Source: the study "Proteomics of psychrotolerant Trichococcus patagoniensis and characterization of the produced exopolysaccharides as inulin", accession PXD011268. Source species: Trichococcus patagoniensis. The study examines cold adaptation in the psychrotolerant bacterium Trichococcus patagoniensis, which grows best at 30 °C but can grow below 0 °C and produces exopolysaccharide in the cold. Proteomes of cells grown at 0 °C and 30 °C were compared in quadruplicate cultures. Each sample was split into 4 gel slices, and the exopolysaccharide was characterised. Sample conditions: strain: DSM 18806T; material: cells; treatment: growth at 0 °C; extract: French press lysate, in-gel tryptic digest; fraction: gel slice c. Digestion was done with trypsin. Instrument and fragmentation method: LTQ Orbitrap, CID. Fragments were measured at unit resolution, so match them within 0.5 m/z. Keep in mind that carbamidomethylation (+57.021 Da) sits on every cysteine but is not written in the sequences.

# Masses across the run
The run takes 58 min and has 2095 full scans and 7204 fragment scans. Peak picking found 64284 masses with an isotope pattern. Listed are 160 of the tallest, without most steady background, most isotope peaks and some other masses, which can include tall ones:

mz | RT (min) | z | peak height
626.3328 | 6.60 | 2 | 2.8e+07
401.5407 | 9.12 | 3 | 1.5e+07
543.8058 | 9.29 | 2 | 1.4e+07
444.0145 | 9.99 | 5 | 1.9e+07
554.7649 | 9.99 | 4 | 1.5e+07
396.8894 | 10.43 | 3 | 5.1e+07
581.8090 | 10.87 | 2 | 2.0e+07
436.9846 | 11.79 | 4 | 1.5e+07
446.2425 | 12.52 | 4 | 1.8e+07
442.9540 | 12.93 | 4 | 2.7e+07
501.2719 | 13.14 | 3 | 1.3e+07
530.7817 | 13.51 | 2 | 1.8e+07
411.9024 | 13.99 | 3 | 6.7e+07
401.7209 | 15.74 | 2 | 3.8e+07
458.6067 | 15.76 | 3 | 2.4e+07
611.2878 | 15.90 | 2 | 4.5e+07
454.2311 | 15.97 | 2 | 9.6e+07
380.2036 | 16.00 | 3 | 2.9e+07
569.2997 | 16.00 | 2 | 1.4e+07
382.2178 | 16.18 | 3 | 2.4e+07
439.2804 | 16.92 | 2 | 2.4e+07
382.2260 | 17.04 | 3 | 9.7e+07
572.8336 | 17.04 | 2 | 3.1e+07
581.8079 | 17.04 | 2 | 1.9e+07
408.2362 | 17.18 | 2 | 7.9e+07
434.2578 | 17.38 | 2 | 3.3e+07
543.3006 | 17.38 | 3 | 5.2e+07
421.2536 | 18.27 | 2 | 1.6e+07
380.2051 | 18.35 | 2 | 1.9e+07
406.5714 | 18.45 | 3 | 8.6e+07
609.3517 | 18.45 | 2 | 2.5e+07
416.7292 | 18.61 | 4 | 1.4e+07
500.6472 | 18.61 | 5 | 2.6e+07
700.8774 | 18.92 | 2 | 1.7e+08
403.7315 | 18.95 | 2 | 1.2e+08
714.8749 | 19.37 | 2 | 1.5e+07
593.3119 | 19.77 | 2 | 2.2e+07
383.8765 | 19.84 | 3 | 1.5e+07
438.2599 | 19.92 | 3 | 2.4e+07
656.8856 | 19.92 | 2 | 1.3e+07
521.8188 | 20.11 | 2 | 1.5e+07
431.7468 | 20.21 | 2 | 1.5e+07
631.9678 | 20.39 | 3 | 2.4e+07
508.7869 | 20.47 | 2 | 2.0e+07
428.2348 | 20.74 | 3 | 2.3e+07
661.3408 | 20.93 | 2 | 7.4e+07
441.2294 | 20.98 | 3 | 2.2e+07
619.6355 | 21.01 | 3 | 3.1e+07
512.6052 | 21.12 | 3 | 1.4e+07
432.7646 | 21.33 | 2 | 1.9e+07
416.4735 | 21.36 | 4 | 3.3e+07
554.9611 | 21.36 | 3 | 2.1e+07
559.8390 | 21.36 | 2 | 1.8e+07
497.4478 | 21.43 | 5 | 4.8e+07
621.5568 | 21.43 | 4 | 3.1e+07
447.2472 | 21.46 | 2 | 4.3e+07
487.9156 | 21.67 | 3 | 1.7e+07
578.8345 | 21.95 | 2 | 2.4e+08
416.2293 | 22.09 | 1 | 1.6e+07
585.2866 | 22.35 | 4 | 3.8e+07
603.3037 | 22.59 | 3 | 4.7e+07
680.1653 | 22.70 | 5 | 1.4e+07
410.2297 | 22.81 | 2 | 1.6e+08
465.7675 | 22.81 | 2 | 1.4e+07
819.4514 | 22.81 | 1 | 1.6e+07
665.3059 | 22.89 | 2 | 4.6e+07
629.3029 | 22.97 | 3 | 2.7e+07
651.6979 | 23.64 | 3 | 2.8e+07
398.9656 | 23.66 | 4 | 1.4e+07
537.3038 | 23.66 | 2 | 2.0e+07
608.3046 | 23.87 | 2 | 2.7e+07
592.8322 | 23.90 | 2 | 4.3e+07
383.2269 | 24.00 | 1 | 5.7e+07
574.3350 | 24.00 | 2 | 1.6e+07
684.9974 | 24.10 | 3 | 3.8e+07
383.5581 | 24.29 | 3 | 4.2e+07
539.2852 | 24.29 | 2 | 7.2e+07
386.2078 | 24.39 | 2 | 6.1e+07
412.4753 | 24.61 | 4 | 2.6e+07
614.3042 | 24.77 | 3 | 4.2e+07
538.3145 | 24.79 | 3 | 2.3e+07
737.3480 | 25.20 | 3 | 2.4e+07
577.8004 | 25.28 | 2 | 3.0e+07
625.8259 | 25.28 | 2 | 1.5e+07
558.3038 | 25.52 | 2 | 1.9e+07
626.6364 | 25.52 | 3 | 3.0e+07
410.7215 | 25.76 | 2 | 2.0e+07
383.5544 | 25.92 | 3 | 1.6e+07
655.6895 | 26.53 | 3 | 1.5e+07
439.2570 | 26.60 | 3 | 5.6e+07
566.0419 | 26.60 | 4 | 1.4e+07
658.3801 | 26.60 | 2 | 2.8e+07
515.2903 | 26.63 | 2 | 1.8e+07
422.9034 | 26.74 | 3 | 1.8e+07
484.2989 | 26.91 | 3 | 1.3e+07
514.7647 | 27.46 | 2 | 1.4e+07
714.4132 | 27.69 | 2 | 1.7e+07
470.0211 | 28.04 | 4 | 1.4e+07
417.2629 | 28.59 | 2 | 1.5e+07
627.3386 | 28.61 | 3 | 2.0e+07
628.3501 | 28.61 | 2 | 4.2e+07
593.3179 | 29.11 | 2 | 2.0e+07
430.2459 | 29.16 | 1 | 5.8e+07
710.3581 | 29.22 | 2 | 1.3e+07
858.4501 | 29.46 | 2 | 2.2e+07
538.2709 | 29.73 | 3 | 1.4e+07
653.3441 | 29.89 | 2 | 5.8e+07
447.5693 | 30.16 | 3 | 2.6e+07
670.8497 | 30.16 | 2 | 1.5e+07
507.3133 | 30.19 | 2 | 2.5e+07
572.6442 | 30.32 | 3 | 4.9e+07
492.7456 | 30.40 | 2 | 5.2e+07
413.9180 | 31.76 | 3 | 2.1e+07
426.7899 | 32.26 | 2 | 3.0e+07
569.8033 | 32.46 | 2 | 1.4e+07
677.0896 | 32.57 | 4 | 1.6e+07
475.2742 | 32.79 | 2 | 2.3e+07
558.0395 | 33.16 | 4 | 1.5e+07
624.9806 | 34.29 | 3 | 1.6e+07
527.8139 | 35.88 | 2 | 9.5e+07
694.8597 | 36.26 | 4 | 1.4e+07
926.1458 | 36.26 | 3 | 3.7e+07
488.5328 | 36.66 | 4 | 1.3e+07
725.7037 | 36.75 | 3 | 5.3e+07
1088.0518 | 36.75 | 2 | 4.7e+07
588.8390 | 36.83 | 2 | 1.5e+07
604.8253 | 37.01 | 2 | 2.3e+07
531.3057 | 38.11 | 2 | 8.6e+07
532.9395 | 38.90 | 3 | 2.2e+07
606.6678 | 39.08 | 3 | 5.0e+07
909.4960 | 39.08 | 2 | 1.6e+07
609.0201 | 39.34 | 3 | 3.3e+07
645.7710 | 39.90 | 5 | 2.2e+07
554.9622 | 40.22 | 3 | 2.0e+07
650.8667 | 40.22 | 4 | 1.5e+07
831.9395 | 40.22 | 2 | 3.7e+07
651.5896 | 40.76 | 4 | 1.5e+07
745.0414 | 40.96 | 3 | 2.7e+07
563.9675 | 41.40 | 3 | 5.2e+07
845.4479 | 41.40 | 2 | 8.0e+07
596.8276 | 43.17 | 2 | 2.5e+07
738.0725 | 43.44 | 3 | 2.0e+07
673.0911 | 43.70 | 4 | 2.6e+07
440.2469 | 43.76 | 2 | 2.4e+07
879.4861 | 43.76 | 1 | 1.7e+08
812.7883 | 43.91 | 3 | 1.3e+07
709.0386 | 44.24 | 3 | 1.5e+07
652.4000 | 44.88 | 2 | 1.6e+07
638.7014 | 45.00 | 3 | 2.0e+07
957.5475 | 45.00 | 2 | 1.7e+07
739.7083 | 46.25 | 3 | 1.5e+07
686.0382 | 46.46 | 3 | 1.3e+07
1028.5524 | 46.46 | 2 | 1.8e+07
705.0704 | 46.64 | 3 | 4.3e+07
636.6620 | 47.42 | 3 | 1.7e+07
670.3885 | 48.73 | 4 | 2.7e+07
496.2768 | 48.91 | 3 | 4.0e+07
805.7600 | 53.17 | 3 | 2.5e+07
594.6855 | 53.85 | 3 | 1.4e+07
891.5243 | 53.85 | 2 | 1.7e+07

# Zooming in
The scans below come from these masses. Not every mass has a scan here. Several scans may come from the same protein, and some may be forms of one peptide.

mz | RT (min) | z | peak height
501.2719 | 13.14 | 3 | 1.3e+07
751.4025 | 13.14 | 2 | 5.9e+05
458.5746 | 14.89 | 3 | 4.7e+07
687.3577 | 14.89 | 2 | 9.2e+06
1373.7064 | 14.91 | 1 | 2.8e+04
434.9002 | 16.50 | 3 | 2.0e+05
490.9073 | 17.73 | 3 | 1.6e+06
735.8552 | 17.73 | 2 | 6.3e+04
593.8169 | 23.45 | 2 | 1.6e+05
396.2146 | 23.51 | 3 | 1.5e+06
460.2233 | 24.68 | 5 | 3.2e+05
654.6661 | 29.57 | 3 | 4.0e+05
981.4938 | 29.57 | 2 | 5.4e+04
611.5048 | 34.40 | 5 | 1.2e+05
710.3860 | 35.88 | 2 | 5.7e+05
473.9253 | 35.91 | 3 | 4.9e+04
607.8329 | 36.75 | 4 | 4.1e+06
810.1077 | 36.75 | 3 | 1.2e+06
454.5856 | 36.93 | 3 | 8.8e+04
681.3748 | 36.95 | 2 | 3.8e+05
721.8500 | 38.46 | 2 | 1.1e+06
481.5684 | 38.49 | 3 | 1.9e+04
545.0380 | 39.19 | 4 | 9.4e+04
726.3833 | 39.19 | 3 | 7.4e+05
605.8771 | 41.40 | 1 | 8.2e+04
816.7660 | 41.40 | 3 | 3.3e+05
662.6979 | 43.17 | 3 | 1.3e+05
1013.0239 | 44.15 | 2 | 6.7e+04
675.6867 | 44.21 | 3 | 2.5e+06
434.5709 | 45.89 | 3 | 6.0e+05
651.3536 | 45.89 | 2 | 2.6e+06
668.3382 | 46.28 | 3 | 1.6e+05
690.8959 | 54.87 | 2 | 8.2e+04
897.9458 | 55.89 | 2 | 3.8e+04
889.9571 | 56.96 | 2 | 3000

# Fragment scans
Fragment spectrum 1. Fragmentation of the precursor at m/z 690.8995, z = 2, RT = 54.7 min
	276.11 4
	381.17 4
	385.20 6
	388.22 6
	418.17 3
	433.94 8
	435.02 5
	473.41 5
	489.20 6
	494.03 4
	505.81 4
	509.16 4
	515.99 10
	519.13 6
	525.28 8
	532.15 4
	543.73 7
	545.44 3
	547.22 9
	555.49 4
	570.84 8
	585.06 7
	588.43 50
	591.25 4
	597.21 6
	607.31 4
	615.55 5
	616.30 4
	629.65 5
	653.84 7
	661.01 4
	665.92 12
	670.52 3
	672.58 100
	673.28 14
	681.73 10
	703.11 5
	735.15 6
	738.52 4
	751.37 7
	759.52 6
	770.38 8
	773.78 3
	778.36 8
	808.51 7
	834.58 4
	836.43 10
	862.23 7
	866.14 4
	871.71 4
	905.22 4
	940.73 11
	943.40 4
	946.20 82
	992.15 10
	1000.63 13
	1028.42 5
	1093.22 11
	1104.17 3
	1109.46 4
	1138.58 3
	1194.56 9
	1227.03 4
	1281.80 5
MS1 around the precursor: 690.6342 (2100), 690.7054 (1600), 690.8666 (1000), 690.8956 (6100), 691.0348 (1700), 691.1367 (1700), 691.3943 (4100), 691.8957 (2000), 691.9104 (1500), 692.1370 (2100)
Labelled peaks:
946.20  y8
1000.63  b9
1093.22  y9
681.73  p-H2O++
1194.56  y10
547.22  y9++
494.03  y4
607.31  y5
381.17  y3
532.15  b5
Candidates:
* VSTFPLEIIFSK	secure, 99%
From: DNA replication and repair protein RecF (recF, A0A2T5IIJ0)

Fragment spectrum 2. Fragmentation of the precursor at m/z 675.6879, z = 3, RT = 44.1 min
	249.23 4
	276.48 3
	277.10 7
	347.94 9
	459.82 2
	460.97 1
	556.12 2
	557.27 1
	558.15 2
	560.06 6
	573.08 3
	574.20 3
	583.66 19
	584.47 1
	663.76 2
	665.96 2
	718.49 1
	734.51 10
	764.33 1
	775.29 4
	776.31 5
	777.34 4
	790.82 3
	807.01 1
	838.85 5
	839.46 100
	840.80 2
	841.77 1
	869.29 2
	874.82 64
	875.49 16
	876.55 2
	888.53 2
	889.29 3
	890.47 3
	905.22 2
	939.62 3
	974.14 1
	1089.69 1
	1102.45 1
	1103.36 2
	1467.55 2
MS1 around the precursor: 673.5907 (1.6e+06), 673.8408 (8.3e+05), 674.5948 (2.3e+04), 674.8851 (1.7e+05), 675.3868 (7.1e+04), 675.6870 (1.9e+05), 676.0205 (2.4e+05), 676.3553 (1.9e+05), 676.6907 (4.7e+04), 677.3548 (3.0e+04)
Labelled peaks:
839.46  y14++
874.82  y15++
583.66  y15+++
734.51  y12++
347.94  b3
277.10  b2
560.06  y14+++
939.62  y16++
790.82  y13++
869.29  b15++
1467.55  y12
558.15  b5
Candidates:
* FEAPLPDFYSEKLAELR	probable, 90%
From: Pseudouridine synthase (C8U37_10890, A0A2T5IL43)

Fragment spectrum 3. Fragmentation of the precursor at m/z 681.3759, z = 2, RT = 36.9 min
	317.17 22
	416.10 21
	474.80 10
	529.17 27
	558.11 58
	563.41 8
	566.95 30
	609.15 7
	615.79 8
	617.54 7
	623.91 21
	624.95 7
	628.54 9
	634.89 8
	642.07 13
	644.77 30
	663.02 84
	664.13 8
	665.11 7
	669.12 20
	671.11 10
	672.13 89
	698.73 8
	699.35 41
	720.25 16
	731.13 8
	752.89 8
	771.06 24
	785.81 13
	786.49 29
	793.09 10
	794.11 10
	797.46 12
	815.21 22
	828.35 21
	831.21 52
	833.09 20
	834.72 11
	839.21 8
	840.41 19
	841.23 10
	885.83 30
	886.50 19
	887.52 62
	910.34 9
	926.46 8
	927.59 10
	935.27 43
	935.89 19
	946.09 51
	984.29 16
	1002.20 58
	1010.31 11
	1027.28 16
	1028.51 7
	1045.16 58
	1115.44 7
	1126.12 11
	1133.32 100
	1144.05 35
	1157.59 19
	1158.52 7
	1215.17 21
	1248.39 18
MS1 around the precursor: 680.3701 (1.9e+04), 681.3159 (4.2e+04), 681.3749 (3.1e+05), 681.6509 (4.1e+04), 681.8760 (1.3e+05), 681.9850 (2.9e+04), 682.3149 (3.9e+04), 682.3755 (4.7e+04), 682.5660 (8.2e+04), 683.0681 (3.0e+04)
Labelled peaks:
1133.32  y11
672.13  p-H2O++
663.02  b6
887.52  y9
558.11  b5-H2O or y11-H2O++
1045.16  b10
1002.20  y10
946.09  b9
699.35  y7
786.49  y8
529.17  y5
815.21  b8-H2O
317.17  y3
416.10  y4
833.09  b8
1248.39  y12
984.29  y10-H2O
1027.28  b10-H2O
720.25  b7
642.07  y6
474.80  b4
664.13  b6 isotope
1115.44  y11-H2O
Candidates:
* IDMDTSGLLVVAK	secure, 99%
From: Pseudouridine synthase (C8U37_10890, A0A2T5IL43)

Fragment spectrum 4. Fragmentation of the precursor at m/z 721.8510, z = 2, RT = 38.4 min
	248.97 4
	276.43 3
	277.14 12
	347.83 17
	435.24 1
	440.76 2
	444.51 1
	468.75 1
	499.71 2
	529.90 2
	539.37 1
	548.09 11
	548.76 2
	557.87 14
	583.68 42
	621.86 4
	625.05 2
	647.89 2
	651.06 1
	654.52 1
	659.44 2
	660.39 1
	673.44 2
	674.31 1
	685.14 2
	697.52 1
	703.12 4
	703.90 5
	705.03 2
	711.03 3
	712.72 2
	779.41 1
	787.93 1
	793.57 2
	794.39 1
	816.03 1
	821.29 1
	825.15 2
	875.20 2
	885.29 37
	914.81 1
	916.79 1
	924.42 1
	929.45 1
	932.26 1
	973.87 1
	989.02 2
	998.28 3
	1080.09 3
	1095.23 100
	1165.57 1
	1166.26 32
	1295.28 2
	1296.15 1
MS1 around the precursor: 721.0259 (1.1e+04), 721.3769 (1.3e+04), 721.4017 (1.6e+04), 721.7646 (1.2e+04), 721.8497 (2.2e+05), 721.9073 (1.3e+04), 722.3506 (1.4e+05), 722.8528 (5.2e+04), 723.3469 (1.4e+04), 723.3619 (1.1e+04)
Compared with scan 2, the neutral mass is about 582.35 Da lighter. Shared peaks include scan 2's b2, b3 and b5. Moved by the same mass, divided by the ion's charge: scan 2's y12 to 885.29 (y7 here), y13++ to 499.71 (y8++ here), y14++ to 548.09 (y9++ here), y15++ to 583.68 (y10++ here).
Labelled peaks:
1095.23  y9
583.68  y10++
885.29  y7
1166.26  y10
347.83  b3
557.87  b5
277.14  b2
548.09  y9++
248.97  a2
998.28  y8
1080.09  b9
499.71  y8++
Candidates:
* FEAPLPDFYSEK	secure, 99%
From: Pseudouridine synthase (C8U37_10890, A0A2T5IL43)

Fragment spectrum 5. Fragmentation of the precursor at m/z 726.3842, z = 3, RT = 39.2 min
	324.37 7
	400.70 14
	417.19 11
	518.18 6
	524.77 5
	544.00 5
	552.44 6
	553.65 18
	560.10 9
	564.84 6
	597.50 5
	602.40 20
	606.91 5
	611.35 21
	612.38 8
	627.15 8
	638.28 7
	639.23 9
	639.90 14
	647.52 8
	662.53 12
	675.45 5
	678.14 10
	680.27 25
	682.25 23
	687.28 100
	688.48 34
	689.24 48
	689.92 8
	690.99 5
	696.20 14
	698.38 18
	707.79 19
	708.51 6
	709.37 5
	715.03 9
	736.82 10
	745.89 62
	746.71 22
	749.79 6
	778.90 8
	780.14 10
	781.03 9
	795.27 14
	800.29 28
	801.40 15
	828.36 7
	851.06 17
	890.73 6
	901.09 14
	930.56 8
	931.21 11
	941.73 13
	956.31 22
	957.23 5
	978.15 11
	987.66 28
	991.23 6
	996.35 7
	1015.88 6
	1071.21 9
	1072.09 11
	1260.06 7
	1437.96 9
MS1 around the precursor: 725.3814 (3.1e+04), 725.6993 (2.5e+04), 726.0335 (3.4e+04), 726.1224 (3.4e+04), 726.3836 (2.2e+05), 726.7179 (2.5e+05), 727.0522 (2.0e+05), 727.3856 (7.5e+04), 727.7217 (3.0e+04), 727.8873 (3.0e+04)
Labelled peaks:
687.28  y6
745.89  b15++
689.24  b14++
688.48  y6 isotope
987.66  b19++
800.29  y7
680.27  b14-H2O++
956.31  y9
611.35  b12++
602.40  b12-H2O++
553.65  b11++
851.06  b17++
801.40  y7 isotope
639.90  b13++
400.70  y7++
931.21  b18++
736.82  b15-H2O++
638.28  a7
1015.88  b20++
957.23  y9 isotope
Candidates:
* VGHTGTLDPEVDGVLPICIGK	secure, 99%
From: tRNA pseudouridine synthase B (truB, A0A2T5ILR4)

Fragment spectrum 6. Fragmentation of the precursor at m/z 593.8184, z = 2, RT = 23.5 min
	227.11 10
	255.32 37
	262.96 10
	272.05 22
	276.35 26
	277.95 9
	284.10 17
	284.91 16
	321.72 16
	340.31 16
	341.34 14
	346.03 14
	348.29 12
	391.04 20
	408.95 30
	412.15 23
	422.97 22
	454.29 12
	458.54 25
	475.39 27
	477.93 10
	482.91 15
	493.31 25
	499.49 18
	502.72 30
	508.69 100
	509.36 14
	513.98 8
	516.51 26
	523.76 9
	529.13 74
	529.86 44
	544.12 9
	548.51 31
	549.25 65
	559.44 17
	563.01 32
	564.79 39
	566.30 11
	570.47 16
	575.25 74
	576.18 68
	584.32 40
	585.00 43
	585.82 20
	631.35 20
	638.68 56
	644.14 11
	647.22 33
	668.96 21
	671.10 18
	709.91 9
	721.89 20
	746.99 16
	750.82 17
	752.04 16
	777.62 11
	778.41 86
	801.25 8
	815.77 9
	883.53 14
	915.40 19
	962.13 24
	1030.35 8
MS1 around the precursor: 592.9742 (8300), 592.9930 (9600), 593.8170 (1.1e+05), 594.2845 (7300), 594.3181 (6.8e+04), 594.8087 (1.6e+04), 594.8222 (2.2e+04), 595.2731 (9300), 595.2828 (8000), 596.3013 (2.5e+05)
Labelled peaks:
508.69  y8++
778.41  y6
585.00  p-H2O++
516.51  y4
458.54  y7++
272.05  b3
631.35  y5
915.40  y7
883.53  b8
Candidates:
* AVTHFDVIER	secure, 98%
From: Pseudouridine synthase (C8U37_10890, A0A2T5IL43)

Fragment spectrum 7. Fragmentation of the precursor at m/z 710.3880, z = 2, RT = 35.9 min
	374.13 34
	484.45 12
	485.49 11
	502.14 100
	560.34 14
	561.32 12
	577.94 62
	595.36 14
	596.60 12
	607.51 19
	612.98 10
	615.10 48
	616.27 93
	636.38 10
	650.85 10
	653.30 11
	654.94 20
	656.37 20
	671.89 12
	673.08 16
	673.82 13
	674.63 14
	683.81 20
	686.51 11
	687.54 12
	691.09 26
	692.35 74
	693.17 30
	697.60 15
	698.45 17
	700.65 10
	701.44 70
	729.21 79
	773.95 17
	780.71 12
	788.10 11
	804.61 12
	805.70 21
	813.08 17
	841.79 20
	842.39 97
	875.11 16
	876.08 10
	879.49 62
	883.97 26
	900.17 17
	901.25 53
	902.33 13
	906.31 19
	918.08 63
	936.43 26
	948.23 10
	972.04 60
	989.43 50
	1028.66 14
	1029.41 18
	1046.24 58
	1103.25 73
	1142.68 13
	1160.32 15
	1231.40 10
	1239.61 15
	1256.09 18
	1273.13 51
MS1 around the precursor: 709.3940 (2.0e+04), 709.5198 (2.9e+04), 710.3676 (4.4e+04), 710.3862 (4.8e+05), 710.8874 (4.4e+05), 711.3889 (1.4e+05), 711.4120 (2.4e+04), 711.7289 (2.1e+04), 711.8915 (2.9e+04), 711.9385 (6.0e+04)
Labelled peaks:
502.14  y4
842.39  y7
616.27  y10++
729.21  y6
1103.25  y9
701.44  p-H2O++
918.08  b8
577.94  b5
1046.24  b9
989.43  y8
615.10  y5
374.13  y3
691.09  b6
900.17  b8-H2O
673.08  b6-H2O
1160.32  b10
788.10  b7-NH3
1231.40  y10
Candidates:
* STQNFLNIQNLK	secure, 99%
From: Putative NBD/HSP70 family sugar kinase (C8U37_104106, A0A2T5INT3)

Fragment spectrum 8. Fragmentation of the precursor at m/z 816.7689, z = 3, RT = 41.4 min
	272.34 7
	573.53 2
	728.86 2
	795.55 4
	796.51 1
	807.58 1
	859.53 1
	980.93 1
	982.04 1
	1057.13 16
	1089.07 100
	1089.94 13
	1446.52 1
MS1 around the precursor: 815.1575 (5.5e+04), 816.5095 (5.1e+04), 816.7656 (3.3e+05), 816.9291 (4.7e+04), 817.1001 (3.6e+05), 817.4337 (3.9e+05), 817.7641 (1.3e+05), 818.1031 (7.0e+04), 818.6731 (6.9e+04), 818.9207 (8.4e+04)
Labelled peaks:
1089.07  b19++
1057.13  y18-H2O++
272.34  y2
Candidates:
* FLGGIKDM(+15.99)PRIPDVM(+15.99)FIVDPR	probable, 90%
From: Small ribosomal subunit protein uS2 (rpsB, A0A2T5IKB4)

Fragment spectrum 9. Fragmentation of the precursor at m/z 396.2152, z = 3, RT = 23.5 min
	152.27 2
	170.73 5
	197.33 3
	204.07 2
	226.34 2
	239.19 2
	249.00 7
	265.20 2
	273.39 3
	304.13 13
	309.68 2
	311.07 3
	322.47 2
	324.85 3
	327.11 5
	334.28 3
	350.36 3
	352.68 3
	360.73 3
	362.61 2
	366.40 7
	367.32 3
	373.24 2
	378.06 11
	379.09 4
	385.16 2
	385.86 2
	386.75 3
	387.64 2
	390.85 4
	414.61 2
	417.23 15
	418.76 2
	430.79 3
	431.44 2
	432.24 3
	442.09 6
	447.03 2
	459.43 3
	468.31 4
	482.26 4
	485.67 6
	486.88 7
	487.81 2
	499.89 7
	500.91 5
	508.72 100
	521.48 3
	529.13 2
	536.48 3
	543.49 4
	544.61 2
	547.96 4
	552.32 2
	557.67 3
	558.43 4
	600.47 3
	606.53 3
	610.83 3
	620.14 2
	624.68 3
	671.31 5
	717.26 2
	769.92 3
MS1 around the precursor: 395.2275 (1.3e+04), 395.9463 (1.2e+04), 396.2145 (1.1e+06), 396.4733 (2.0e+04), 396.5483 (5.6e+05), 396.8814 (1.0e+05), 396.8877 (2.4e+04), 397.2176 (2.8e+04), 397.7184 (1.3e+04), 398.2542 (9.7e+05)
Labelled peaks:
508.72  y8++
417.23  y3
304.13  y2
671.31  b6
Candidates:
* AVTHFDVIER	probable, 90%
From: Pseudouridine synthase (C8U37_10890, A0A2T5IL43)

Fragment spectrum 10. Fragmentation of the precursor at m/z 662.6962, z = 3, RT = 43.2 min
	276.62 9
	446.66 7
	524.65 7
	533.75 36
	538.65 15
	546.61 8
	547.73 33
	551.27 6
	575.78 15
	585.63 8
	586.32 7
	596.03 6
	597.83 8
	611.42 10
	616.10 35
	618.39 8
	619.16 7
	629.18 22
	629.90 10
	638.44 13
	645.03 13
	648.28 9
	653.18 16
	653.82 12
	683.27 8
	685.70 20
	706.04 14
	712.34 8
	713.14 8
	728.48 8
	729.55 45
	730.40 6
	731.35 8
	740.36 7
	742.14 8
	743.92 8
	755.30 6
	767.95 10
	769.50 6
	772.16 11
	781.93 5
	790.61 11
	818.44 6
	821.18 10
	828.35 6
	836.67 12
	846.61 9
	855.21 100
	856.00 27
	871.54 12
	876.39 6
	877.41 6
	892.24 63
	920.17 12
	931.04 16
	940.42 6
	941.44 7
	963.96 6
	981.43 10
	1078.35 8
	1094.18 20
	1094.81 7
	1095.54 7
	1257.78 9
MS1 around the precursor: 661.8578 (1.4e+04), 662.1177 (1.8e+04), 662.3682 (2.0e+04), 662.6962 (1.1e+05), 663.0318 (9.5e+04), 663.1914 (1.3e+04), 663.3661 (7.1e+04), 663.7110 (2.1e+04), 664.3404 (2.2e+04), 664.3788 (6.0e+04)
Labelled peaks:
855.21  y14++
892.24  y7
729.55  y6
616.10  y5
547.73  b9++
629.18  b10++
1094.18  b9
685.70  b11++
538.65  b9-H2O++
920.17  b15++
981.43  b8
742.14  b12++
731.35  y12++
446.66  y7++
730.40  y6 isotope
781.93  y13++
Candidates:
* YIFTERNGIYIIDLQK	secure, 99%
From: Small ribosomal subunit protein uS2 (rpsB, A0A2T5IKB4)

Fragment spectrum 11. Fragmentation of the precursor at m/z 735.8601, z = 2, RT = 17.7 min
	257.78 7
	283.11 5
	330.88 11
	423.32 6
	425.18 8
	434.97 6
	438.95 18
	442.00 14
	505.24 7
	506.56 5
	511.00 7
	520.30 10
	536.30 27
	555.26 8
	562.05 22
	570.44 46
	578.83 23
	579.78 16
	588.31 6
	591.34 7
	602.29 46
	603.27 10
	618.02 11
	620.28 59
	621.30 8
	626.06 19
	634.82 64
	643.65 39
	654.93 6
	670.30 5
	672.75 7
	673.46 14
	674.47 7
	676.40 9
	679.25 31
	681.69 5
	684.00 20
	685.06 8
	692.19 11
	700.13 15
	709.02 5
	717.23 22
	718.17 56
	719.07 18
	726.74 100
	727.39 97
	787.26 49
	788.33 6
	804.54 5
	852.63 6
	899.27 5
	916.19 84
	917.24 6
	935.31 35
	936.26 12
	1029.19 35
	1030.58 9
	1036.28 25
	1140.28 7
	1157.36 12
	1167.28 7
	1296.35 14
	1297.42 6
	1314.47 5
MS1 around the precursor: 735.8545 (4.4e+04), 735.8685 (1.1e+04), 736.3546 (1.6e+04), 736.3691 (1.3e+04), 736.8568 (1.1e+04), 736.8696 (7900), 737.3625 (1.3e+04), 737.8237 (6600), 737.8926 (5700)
Labelled peaks:
726.74  p-H2O++
916.19  y7
787.26  y6
643.65  y10++
1029.19  y8
935.31  b8
679.25  y11++
536.30  y4
1036.28  b9
684.00  b6
1296.35  b11
442.00  b4
936.26  b8 isotope
1157.36  y9
685.06  b6 isotope
425.18  b4-NH3
555.26  b5
1167.28  b10
1140.28  y9-NH3
434.97  y3
1297.42  b11 isotope
788.33  y6 isotope
899.27  y7-NH3
670.30  y11-H2O++
Candidates:
* LAEQLENHTMER	secure, 99%
From: Pseudouridine synthase (C8U37_10890, A0A2T5IL43)

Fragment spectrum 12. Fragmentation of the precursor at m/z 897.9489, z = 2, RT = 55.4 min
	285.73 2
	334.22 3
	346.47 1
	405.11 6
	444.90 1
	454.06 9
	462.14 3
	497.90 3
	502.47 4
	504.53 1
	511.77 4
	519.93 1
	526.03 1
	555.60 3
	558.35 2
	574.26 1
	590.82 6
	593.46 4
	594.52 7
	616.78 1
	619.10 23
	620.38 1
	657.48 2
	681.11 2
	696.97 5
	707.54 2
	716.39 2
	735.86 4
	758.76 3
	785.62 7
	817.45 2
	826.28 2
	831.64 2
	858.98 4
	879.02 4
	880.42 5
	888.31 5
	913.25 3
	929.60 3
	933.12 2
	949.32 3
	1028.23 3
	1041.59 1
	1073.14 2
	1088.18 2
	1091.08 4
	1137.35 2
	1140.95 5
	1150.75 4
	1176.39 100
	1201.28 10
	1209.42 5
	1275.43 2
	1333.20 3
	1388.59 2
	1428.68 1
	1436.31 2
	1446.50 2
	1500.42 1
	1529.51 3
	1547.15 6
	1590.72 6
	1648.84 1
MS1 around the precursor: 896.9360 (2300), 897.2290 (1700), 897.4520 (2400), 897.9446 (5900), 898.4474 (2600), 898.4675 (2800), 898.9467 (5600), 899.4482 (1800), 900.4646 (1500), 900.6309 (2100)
Labelled peaks:
1176.39  y10
619.10  b6
462.14  y4
Candidates:
* DFEGAVPDLLM(+15.99)ELTTK	probable, 90%
From: Ribosome biogenesis GTPase A (C8U37_10814, A0A2T5IKU9)

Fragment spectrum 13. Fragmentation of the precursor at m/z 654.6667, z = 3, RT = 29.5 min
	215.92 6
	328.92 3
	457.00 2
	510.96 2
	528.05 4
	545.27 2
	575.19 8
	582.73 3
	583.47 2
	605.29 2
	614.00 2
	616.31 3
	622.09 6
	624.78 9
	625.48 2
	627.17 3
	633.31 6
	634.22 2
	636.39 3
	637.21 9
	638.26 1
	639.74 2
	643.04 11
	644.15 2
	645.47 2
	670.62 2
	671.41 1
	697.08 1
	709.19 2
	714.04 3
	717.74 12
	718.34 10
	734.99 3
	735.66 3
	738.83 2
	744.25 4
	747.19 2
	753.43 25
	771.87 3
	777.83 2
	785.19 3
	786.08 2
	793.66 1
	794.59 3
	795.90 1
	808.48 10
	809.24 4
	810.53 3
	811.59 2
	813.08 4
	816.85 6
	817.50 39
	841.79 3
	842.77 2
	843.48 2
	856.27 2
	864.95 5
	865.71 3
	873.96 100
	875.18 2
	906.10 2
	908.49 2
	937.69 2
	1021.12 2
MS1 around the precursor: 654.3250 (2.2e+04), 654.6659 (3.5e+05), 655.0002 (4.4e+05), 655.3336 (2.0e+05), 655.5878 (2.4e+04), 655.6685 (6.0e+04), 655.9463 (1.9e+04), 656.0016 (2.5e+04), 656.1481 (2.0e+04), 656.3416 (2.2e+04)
Labelled peaks:
873.96  y15++
817.50  y14++
753.43  y13++
717.74  y12++
808.48  y14-H2O++
624.78  y11++
575.19  y10++
215.92  b2
622.09  y5
528.05  b5
813.08  b7
328.92  b3
714.04  b6
614.00  b11++
908.49  b16++
1021.12  y9
Candidates:
* SQIQAWVKDGNLM(+15.99)VNDK	secure, 99%
From: Pseudouridine synthase (C8U37_10890, A0A2T5IL43)

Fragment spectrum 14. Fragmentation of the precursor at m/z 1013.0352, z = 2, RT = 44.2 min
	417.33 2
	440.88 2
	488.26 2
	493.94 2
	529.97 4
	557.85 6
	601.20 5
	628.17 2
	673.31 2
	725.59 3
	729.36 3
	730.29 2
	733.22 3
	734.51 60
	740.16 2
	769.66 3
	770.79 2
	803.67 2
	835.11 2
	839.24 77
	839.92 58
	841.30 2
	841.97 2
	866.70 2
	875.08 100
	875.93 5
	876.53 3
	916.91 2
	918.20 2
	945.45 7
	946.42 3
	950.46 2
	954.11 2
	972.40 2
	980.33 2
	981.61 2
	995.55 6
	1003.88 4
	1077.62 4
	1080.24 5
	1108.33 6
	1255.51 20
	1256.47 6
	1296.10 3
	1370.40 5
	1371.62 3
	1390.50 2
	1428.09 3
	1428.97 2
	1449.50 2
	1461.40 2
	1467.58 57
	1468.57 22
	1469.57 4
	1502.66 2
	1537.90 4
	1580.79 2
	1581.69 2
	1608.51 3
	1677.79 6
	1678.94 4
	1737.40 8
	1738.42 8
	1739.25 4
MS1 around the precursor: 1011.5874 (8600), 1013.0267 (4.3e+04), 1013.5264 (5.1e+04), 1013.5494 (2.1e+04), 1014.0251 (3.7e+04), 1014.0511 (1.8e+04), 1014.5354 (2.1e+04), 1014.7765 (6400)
The same neutral mass as scan 2, at another charge and at about the same time. Shared peaks include scan 2's y12, y12++, y14++ and y15++.
Labelled peaks:
875.08  y15++
839.24  y14++
734.51  y12++
1467.58  y12
1468.57  y12 isotope
1255.51  y10
945.45  y8
1108.33  y9
1256.47  y10 isotope
1677.79  y14
601.20  y5
1080.24  b9
1370.40  y11
1003.88  p-H2O++
1678.94  y14 isotope
729.36  y6
1608.51  b14
946.42  y8 isotope
1449.50  y12-H2O
488.26  y4
730.29  y6 isotope
Candidates:
* FEAPLPDFYSEKLAELR	secure, 99%
From: Pseudouridine synthase (C8U37_10890, A0A2T5IL43)

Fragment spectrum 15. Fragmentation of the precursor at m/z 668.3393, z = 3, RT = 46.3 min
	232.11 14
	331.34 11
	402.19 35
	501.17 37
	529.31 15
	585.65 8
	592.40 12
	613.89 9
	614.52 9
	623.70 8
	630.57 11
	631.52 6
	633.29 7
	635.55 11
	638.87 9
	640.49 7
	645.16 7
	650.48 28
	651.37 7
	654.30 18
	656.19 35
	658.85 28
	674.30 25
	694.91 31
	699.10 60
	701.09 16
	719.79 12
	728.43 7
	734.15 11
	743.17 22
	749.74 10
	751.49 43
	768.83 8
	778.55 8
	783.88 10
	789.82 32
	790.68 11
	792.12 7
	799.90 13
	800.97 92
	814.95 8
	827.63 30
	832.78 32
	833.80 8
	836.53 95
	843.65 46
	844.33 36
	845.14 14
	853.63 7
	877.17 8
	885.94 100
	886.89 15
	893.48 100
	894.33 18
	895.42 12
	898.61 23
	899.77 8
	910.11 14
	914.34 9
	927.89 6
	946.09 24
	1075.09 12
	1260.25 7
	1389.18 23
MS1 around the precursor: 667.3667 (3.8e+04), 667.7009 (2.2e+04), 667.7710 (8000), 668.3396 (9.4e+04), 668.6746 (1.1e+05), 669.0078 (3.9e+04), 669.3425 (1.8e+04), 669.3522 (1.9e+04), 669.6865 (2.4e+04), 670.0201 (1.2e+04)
Labelled peaks:
885.94  b17++
836.53  b16++
800.97  b15++
751.49  b14++
501.17  y5
402.19  y4
694.91  b13++
827.63  b16-H2O++
946.09  b9
1389.18  b13
743.17  y7
529.31  y10++ or b10-H2O++
232.11  y2
799.90  y15++
1075.09  b10
630.57  b12++
734.15  b7
635.55  y12++
877.17  b17-H2O++
814.95  b8-H2O
585.65  y11++
1260.25  b12
792.12  b15-H2O++
Candidates:
* TSTDAEEVLENAELVAVGR	secure, 99%
From: 2,4-dienoyl-CoA reductase-like NADH-dependent reductase (Old Yellow Enzyme family) (C8U37_10659, A0A2T5IM90)

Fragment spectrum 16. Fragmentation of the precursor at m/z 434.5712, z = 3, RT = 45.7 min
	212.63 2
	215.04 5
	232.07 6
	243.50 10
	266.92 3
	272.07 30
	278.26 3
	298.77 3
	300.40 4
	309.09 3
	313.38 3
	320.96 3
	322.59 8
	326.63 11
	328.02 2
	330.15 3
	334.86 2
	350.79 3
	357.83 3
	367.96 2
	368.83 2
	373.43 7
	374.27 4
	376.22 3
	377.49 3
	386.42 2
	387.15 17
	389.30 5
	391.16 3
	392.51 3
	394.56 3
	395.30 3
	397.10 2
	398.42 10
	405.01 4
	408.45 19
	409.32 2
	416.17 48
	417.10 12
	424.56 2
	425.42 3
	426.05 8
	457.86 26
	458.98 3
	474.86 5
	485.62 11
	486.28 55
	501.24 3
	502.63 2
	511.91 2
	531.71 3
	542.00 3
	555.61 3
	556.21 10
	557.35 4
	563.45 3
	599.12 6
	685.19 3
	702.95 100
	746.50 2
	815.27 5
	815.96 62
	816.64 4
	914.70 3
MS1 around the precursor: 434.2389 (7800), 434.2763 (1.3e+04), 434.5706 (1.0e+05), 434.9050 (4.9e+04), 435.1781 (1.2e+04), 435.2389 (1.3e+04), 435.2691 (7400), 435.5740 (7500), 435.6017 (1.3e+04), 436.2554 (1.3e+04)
Labelled peaks:
486.28  y4
272.07  y2
408.45  b7++
387.15  y3
556.21  b5
243.50  y4++
557.35  b5 isotope
746.50  y6
Candidates:
* IPDVMFIVDPR	secure, 99%
From: Small ribosomal subunit protein uS2 (rpsB, A0A2T5IKB4)

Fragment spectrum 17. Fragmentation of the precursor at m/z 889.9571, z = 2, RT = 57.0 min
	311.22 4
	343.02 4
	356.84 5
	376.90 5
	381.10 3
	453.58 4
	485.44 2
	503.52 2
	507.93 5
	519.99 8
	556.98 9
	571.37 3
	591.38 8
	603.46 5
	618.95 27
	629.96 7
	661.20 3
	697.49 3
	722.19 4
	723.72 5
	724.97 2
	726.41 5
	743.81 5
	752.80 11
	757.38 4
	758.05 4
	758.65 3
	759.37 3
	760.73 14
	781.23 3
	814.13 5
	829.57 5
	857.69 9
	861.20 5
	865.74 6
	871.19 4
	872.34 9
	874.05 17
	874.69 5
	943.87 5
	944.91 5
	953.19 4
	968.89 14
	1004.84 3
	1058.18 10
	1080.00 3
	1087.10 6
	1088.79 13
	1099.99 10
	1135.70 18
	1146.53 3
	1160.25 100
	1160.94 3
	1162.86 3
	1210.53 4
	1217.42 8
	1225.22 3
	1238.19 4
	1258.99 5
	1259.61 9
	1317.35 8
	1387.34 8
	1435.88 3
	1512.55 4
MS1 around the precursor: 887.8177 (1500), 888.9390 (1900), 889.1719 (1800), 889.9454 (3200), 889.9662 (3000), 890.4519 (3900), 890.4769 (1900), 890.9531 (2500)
Labelled peaks:
1160.25  y10
618.95  b6
1259.61  y11
1387.34  y13
519.99  b5
591.38  y5
1317.35  b12
722.19  y6
758.65  y14++
Candidates:
* DFEGAVPDLLMELTTK	probable, 90%
From: Ribosome biogenesis GTPase A (C8U37_10814, A0A2T5IKU9)

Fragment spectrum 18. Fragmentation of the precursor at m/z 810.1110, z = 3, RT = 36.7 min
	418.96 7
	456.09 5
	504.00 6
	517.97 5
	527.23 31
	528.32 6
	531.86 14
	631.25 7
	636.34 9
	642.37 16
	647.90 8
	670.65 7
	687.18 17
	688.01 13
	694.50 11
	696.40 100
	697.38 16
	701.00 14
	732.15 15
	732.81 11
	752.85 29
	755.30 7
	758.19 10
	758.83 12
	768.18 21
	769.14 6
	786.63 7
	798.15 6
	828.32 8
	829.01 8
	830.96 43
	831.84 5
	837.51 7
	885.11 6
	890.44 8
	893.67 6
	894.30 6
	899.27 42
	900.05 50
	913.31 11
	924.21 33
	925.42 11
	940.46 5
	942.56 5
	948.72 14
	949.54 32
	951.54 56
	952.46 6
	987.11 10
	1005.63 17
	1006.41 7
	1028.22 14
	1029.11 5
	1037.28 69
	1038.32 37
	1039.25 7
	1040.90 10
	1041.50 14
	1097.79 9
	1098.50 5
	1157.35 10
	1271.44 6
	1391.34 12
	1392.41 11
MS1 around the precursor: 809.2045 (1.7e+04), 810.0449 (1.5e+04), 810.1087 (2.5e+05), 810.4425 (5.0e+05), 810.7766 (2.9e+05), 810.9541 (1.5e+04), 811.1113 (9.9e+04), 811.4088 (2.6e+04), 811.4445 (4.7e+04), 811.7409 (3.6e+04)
Labelled peaks:
696.40  y13++
1037.28  b10
951.54  b18++
830.96  y16++
899.27  y17++
1038.32  b10 isotope
924.21  b9
527.23  y5
752.85  y14++
768.18  b7
1005.63  y19++
687.18  y13-H2O++
732.15  y21+++
1028.22  y10
948.72  y18++
701.00  b13++
531.86  b5
1391.34  y13
913.31  y9
1392.41  y13 isotope
1040.90  y20++
758.19  b14++
987.11  b19++
1157.35  y11
636.34  b12++
1097.79  y21++
828.32  b16-H2O++
647.90  y12++
418.96  b4
631.25  b6
786.63  b15++
670.65  y19+++
755.30  y7
893.67  b17++
528.32  y5 isotope
504.00  a5
769.14  b7 isotope
1271.44  b12
456.09  y4
1029.11  y10 isotope
Candidates:
* AYLALVHGVIPHEDGTIDAPIAR	secure, 99%
From: Pseudouridine synthase (C8U37_10890, A0A2T5IL43)

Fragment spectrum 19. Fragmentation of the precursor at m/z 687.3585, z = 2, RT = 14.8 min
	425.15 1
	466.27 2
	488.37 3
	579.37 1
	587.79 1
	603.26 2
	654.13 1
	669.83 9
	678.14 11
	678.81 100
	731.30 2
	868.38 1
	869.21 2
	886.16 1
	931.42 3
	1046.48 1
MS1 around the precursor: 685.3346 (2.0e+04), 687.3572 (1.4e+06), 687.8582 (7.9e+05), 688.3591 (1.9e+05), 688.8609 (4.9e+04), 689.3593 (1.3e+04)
Labelled peaks:
678.14  p-H2O++
488.37  y4
931.42  y8
731.30  y6
603.26  y5
868.38  b8-H2O
Candidates:
* QAQDSIKDEAIR	secure, 99%
From: Small ribosomal subunit protein uS2 (rpsB, A0A2T5IKB4)

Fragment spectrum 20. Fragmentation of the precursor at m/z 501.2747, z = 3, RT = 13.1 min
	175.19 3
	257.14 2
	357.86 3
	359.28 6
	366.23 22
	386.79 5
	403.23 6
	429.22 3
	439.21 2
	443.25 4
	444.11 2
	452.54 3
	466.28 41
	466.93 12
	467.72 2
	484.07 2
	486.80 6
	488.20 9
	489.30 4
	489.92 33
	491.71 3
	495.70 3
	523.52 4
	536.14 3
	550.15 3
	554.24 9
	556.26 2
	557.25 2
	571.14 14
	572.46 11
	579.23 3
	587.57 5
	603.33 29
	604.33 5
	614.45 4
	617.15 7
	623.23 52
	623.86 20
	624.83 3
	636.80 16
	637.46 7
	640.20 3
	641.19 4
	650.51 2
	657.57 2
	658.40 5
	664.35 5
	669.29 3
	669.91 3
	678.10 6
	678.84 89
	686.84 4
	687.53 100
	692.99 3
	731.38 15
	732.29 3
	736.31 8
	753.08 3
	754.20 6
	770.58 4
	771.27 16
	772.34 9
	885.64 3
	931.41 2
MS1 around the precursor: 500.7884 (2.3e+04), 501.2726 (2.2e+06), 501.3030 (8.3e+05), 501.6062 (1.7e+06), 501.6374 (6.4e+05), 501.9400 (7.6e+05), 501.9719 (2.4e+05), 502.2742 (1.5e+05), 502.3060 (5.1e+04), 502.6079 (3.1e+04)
Against scan 19, the neutral mass is about 128.10 Da heavier. The peaks in common include that scan's y4, y5, y6 and y8.
Labelled peaks:
687.53  y12++
623.23  y11++
466.28  y8++
603.33  y5
366.23  y6++
771.27  b7
731.38  y6
571.14  b5
572.46  b10++
772.34  b7 isotope
488.20  y4
554.24  b5-NH3
359.28  y3
604.33  y5 isotope
664.35  b12++
658.40  b6
489.30  y4 isotope
732.29  y6 isotope
175.19  y1
931.41  y8
439.21  b4-NH3
257.14  b2
Candidates:
* KQAQDSIKDEAIR	secure, 99%
From: Small ribosomal subunit protein uS2 (rpsB, A0A2T5IKB4)

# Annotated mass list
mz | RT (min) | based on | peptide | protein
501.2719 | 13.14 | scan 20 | KQAQDSIKDEAIR | rpsB
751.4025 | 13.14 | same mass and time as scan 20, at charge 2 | KQAQDSIKDEAIR | rpsB
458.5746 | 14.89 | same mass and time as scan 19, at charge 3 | QAQDSIKDEAIR | rpsB
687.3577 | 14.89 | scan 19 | QAQDSIKDEAIR | rpsB
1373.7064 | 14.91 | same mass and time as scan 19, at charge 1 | QAQDSIKDEAIR | rpsB
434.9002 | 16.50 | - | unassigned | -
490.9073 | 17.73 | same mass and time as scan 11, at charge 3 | LAEQLENHTMER | Pseudouridine synthase (A0A2T5IL43)
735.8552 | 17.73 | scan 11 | LAEQLENHTMER | Pseudouridine synthase (A0A2T5IL43)
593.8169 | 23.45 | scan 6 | AVTHFDVIER | Pseudouridine synthase (A0A2T5IL43)
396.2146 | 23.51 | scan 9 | AVTHFDVIER | Pseudouridine synthase (A0A2T5IL43)
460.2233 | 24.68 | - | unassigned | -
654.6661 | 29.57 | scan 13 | SQIQAWVKDGNLM(+15.99)VNDK | Pseudouridine synthase (A0A2T5IL43)
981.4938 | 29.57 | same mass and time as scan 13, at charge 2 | SQIQAWVKDGNLM(+15.99)VNDK | Pseudouridine synthase (A0A2T5IL43)
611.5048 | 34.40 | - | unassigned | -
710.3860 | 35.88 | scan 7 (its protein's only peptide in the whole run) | STQNFLNIQNLK | Putative NBD/HSP70 family sugar kinase (A0A2T5INT3) (rests on one peptide)
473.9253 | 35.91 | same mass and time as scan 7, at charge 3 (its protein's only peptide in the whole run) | STQNFLNIQNLK | Putative NBD/HSP70 family sugar kinase (A0A2T5INT3) (rests on one peptide)
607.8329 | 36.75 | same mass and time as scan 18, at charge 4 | AYLALVHGVIPHEDGTIDAPIAR | Pseudouridine synthase (A0A2T5IL43)
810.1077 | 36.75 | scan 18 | AYLALVHGVIPHEDGTIDAPIAR | Pseudouridine synthase (A0A2T5IL43)
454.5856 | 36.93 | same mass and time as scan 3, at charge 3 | IDMDTSGLLVVAK | Pseudouridine synthase (A0A2T5IL43)
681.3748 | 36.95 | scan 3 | IDMDTSGLLVVAK | Pseudouridine synthase (A0A2T5IL43)
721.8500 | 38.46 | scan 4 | FEAPLPDFYSEK | Pseudouridine synthase (A0A2T5IL43)
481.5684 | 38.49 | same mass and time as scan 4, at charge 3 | FEAPLPDFYSEK | Pseudouridine synthase (A0A2T5IL43)
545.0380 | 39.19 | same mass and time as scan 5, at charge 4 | VGHTGTLDPEVDGVLPICIGK | truB
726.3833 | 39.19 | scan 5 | VGHTGTLDPEVDGVLPICIGK | truB
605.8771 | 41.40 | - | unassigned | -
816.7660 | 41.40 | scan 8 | FLGGIKDM(+15.99)PRIPDVM(+15.99)FIVDPR | rpsB
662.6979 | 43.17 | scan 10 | YIFTERNGIYIIDLQK | rpsB
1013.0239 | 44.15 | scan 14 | FEAPLPDFYSEKLAELR | Pseudouridine synthase (A0A2T5IL43)
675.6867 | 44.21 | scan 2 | FEAPLPDFYSEKLAELR | Pseudouridine synthase (A0A2T5IL43)
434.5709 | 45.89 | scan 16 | IPDVMFIVDPR | rpsB
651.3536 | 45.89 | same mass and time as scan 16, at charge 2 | IPDVMFIVDPR | rpsB
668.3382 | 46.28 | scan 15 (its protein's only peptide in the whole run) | TSTDAEEVLENAELVAVGR | 2,4-dienoyl-CoA reductase-like NADH-dependent reductase (Old Yellow Enzyme family) (A0A2T5IM90) (rests on one peptide)
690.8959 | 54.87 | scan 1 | VSTFPLEIIFSK | recF
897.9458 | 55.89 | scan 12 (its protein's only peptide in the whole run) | DFEGAVPDLLM(+15.99)ELTTK | Ribosome biogenesis GTPase A (A0A2T5IKU9) (rests on one peptide)
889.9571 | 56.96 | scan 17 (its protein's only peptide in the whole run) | DFEGAVPDLLMELTTK | Ribosome biogenesis GTPase A (A0A2T5IKU9) (rests on one peptide)

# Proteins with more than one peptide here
- Scans 2, 3, 4, 6, 9, 11, 13, 14 and 18: 7 peptides of Pseudouridine synthase (C8U37_10890, A0A2T5IL43). These scans cover residues 30-46, 136-148, 156-190, 207-216 and 283-299 of its 301 residues.
- Scans 8, 10, 16, 19 and 20: 5 peptides of Small ribosomal subunit protein uS2 (rpsB, A0A2T5IKB4). These scans cover residues 30-45, 74-86 and 147-167 of its 261 residues.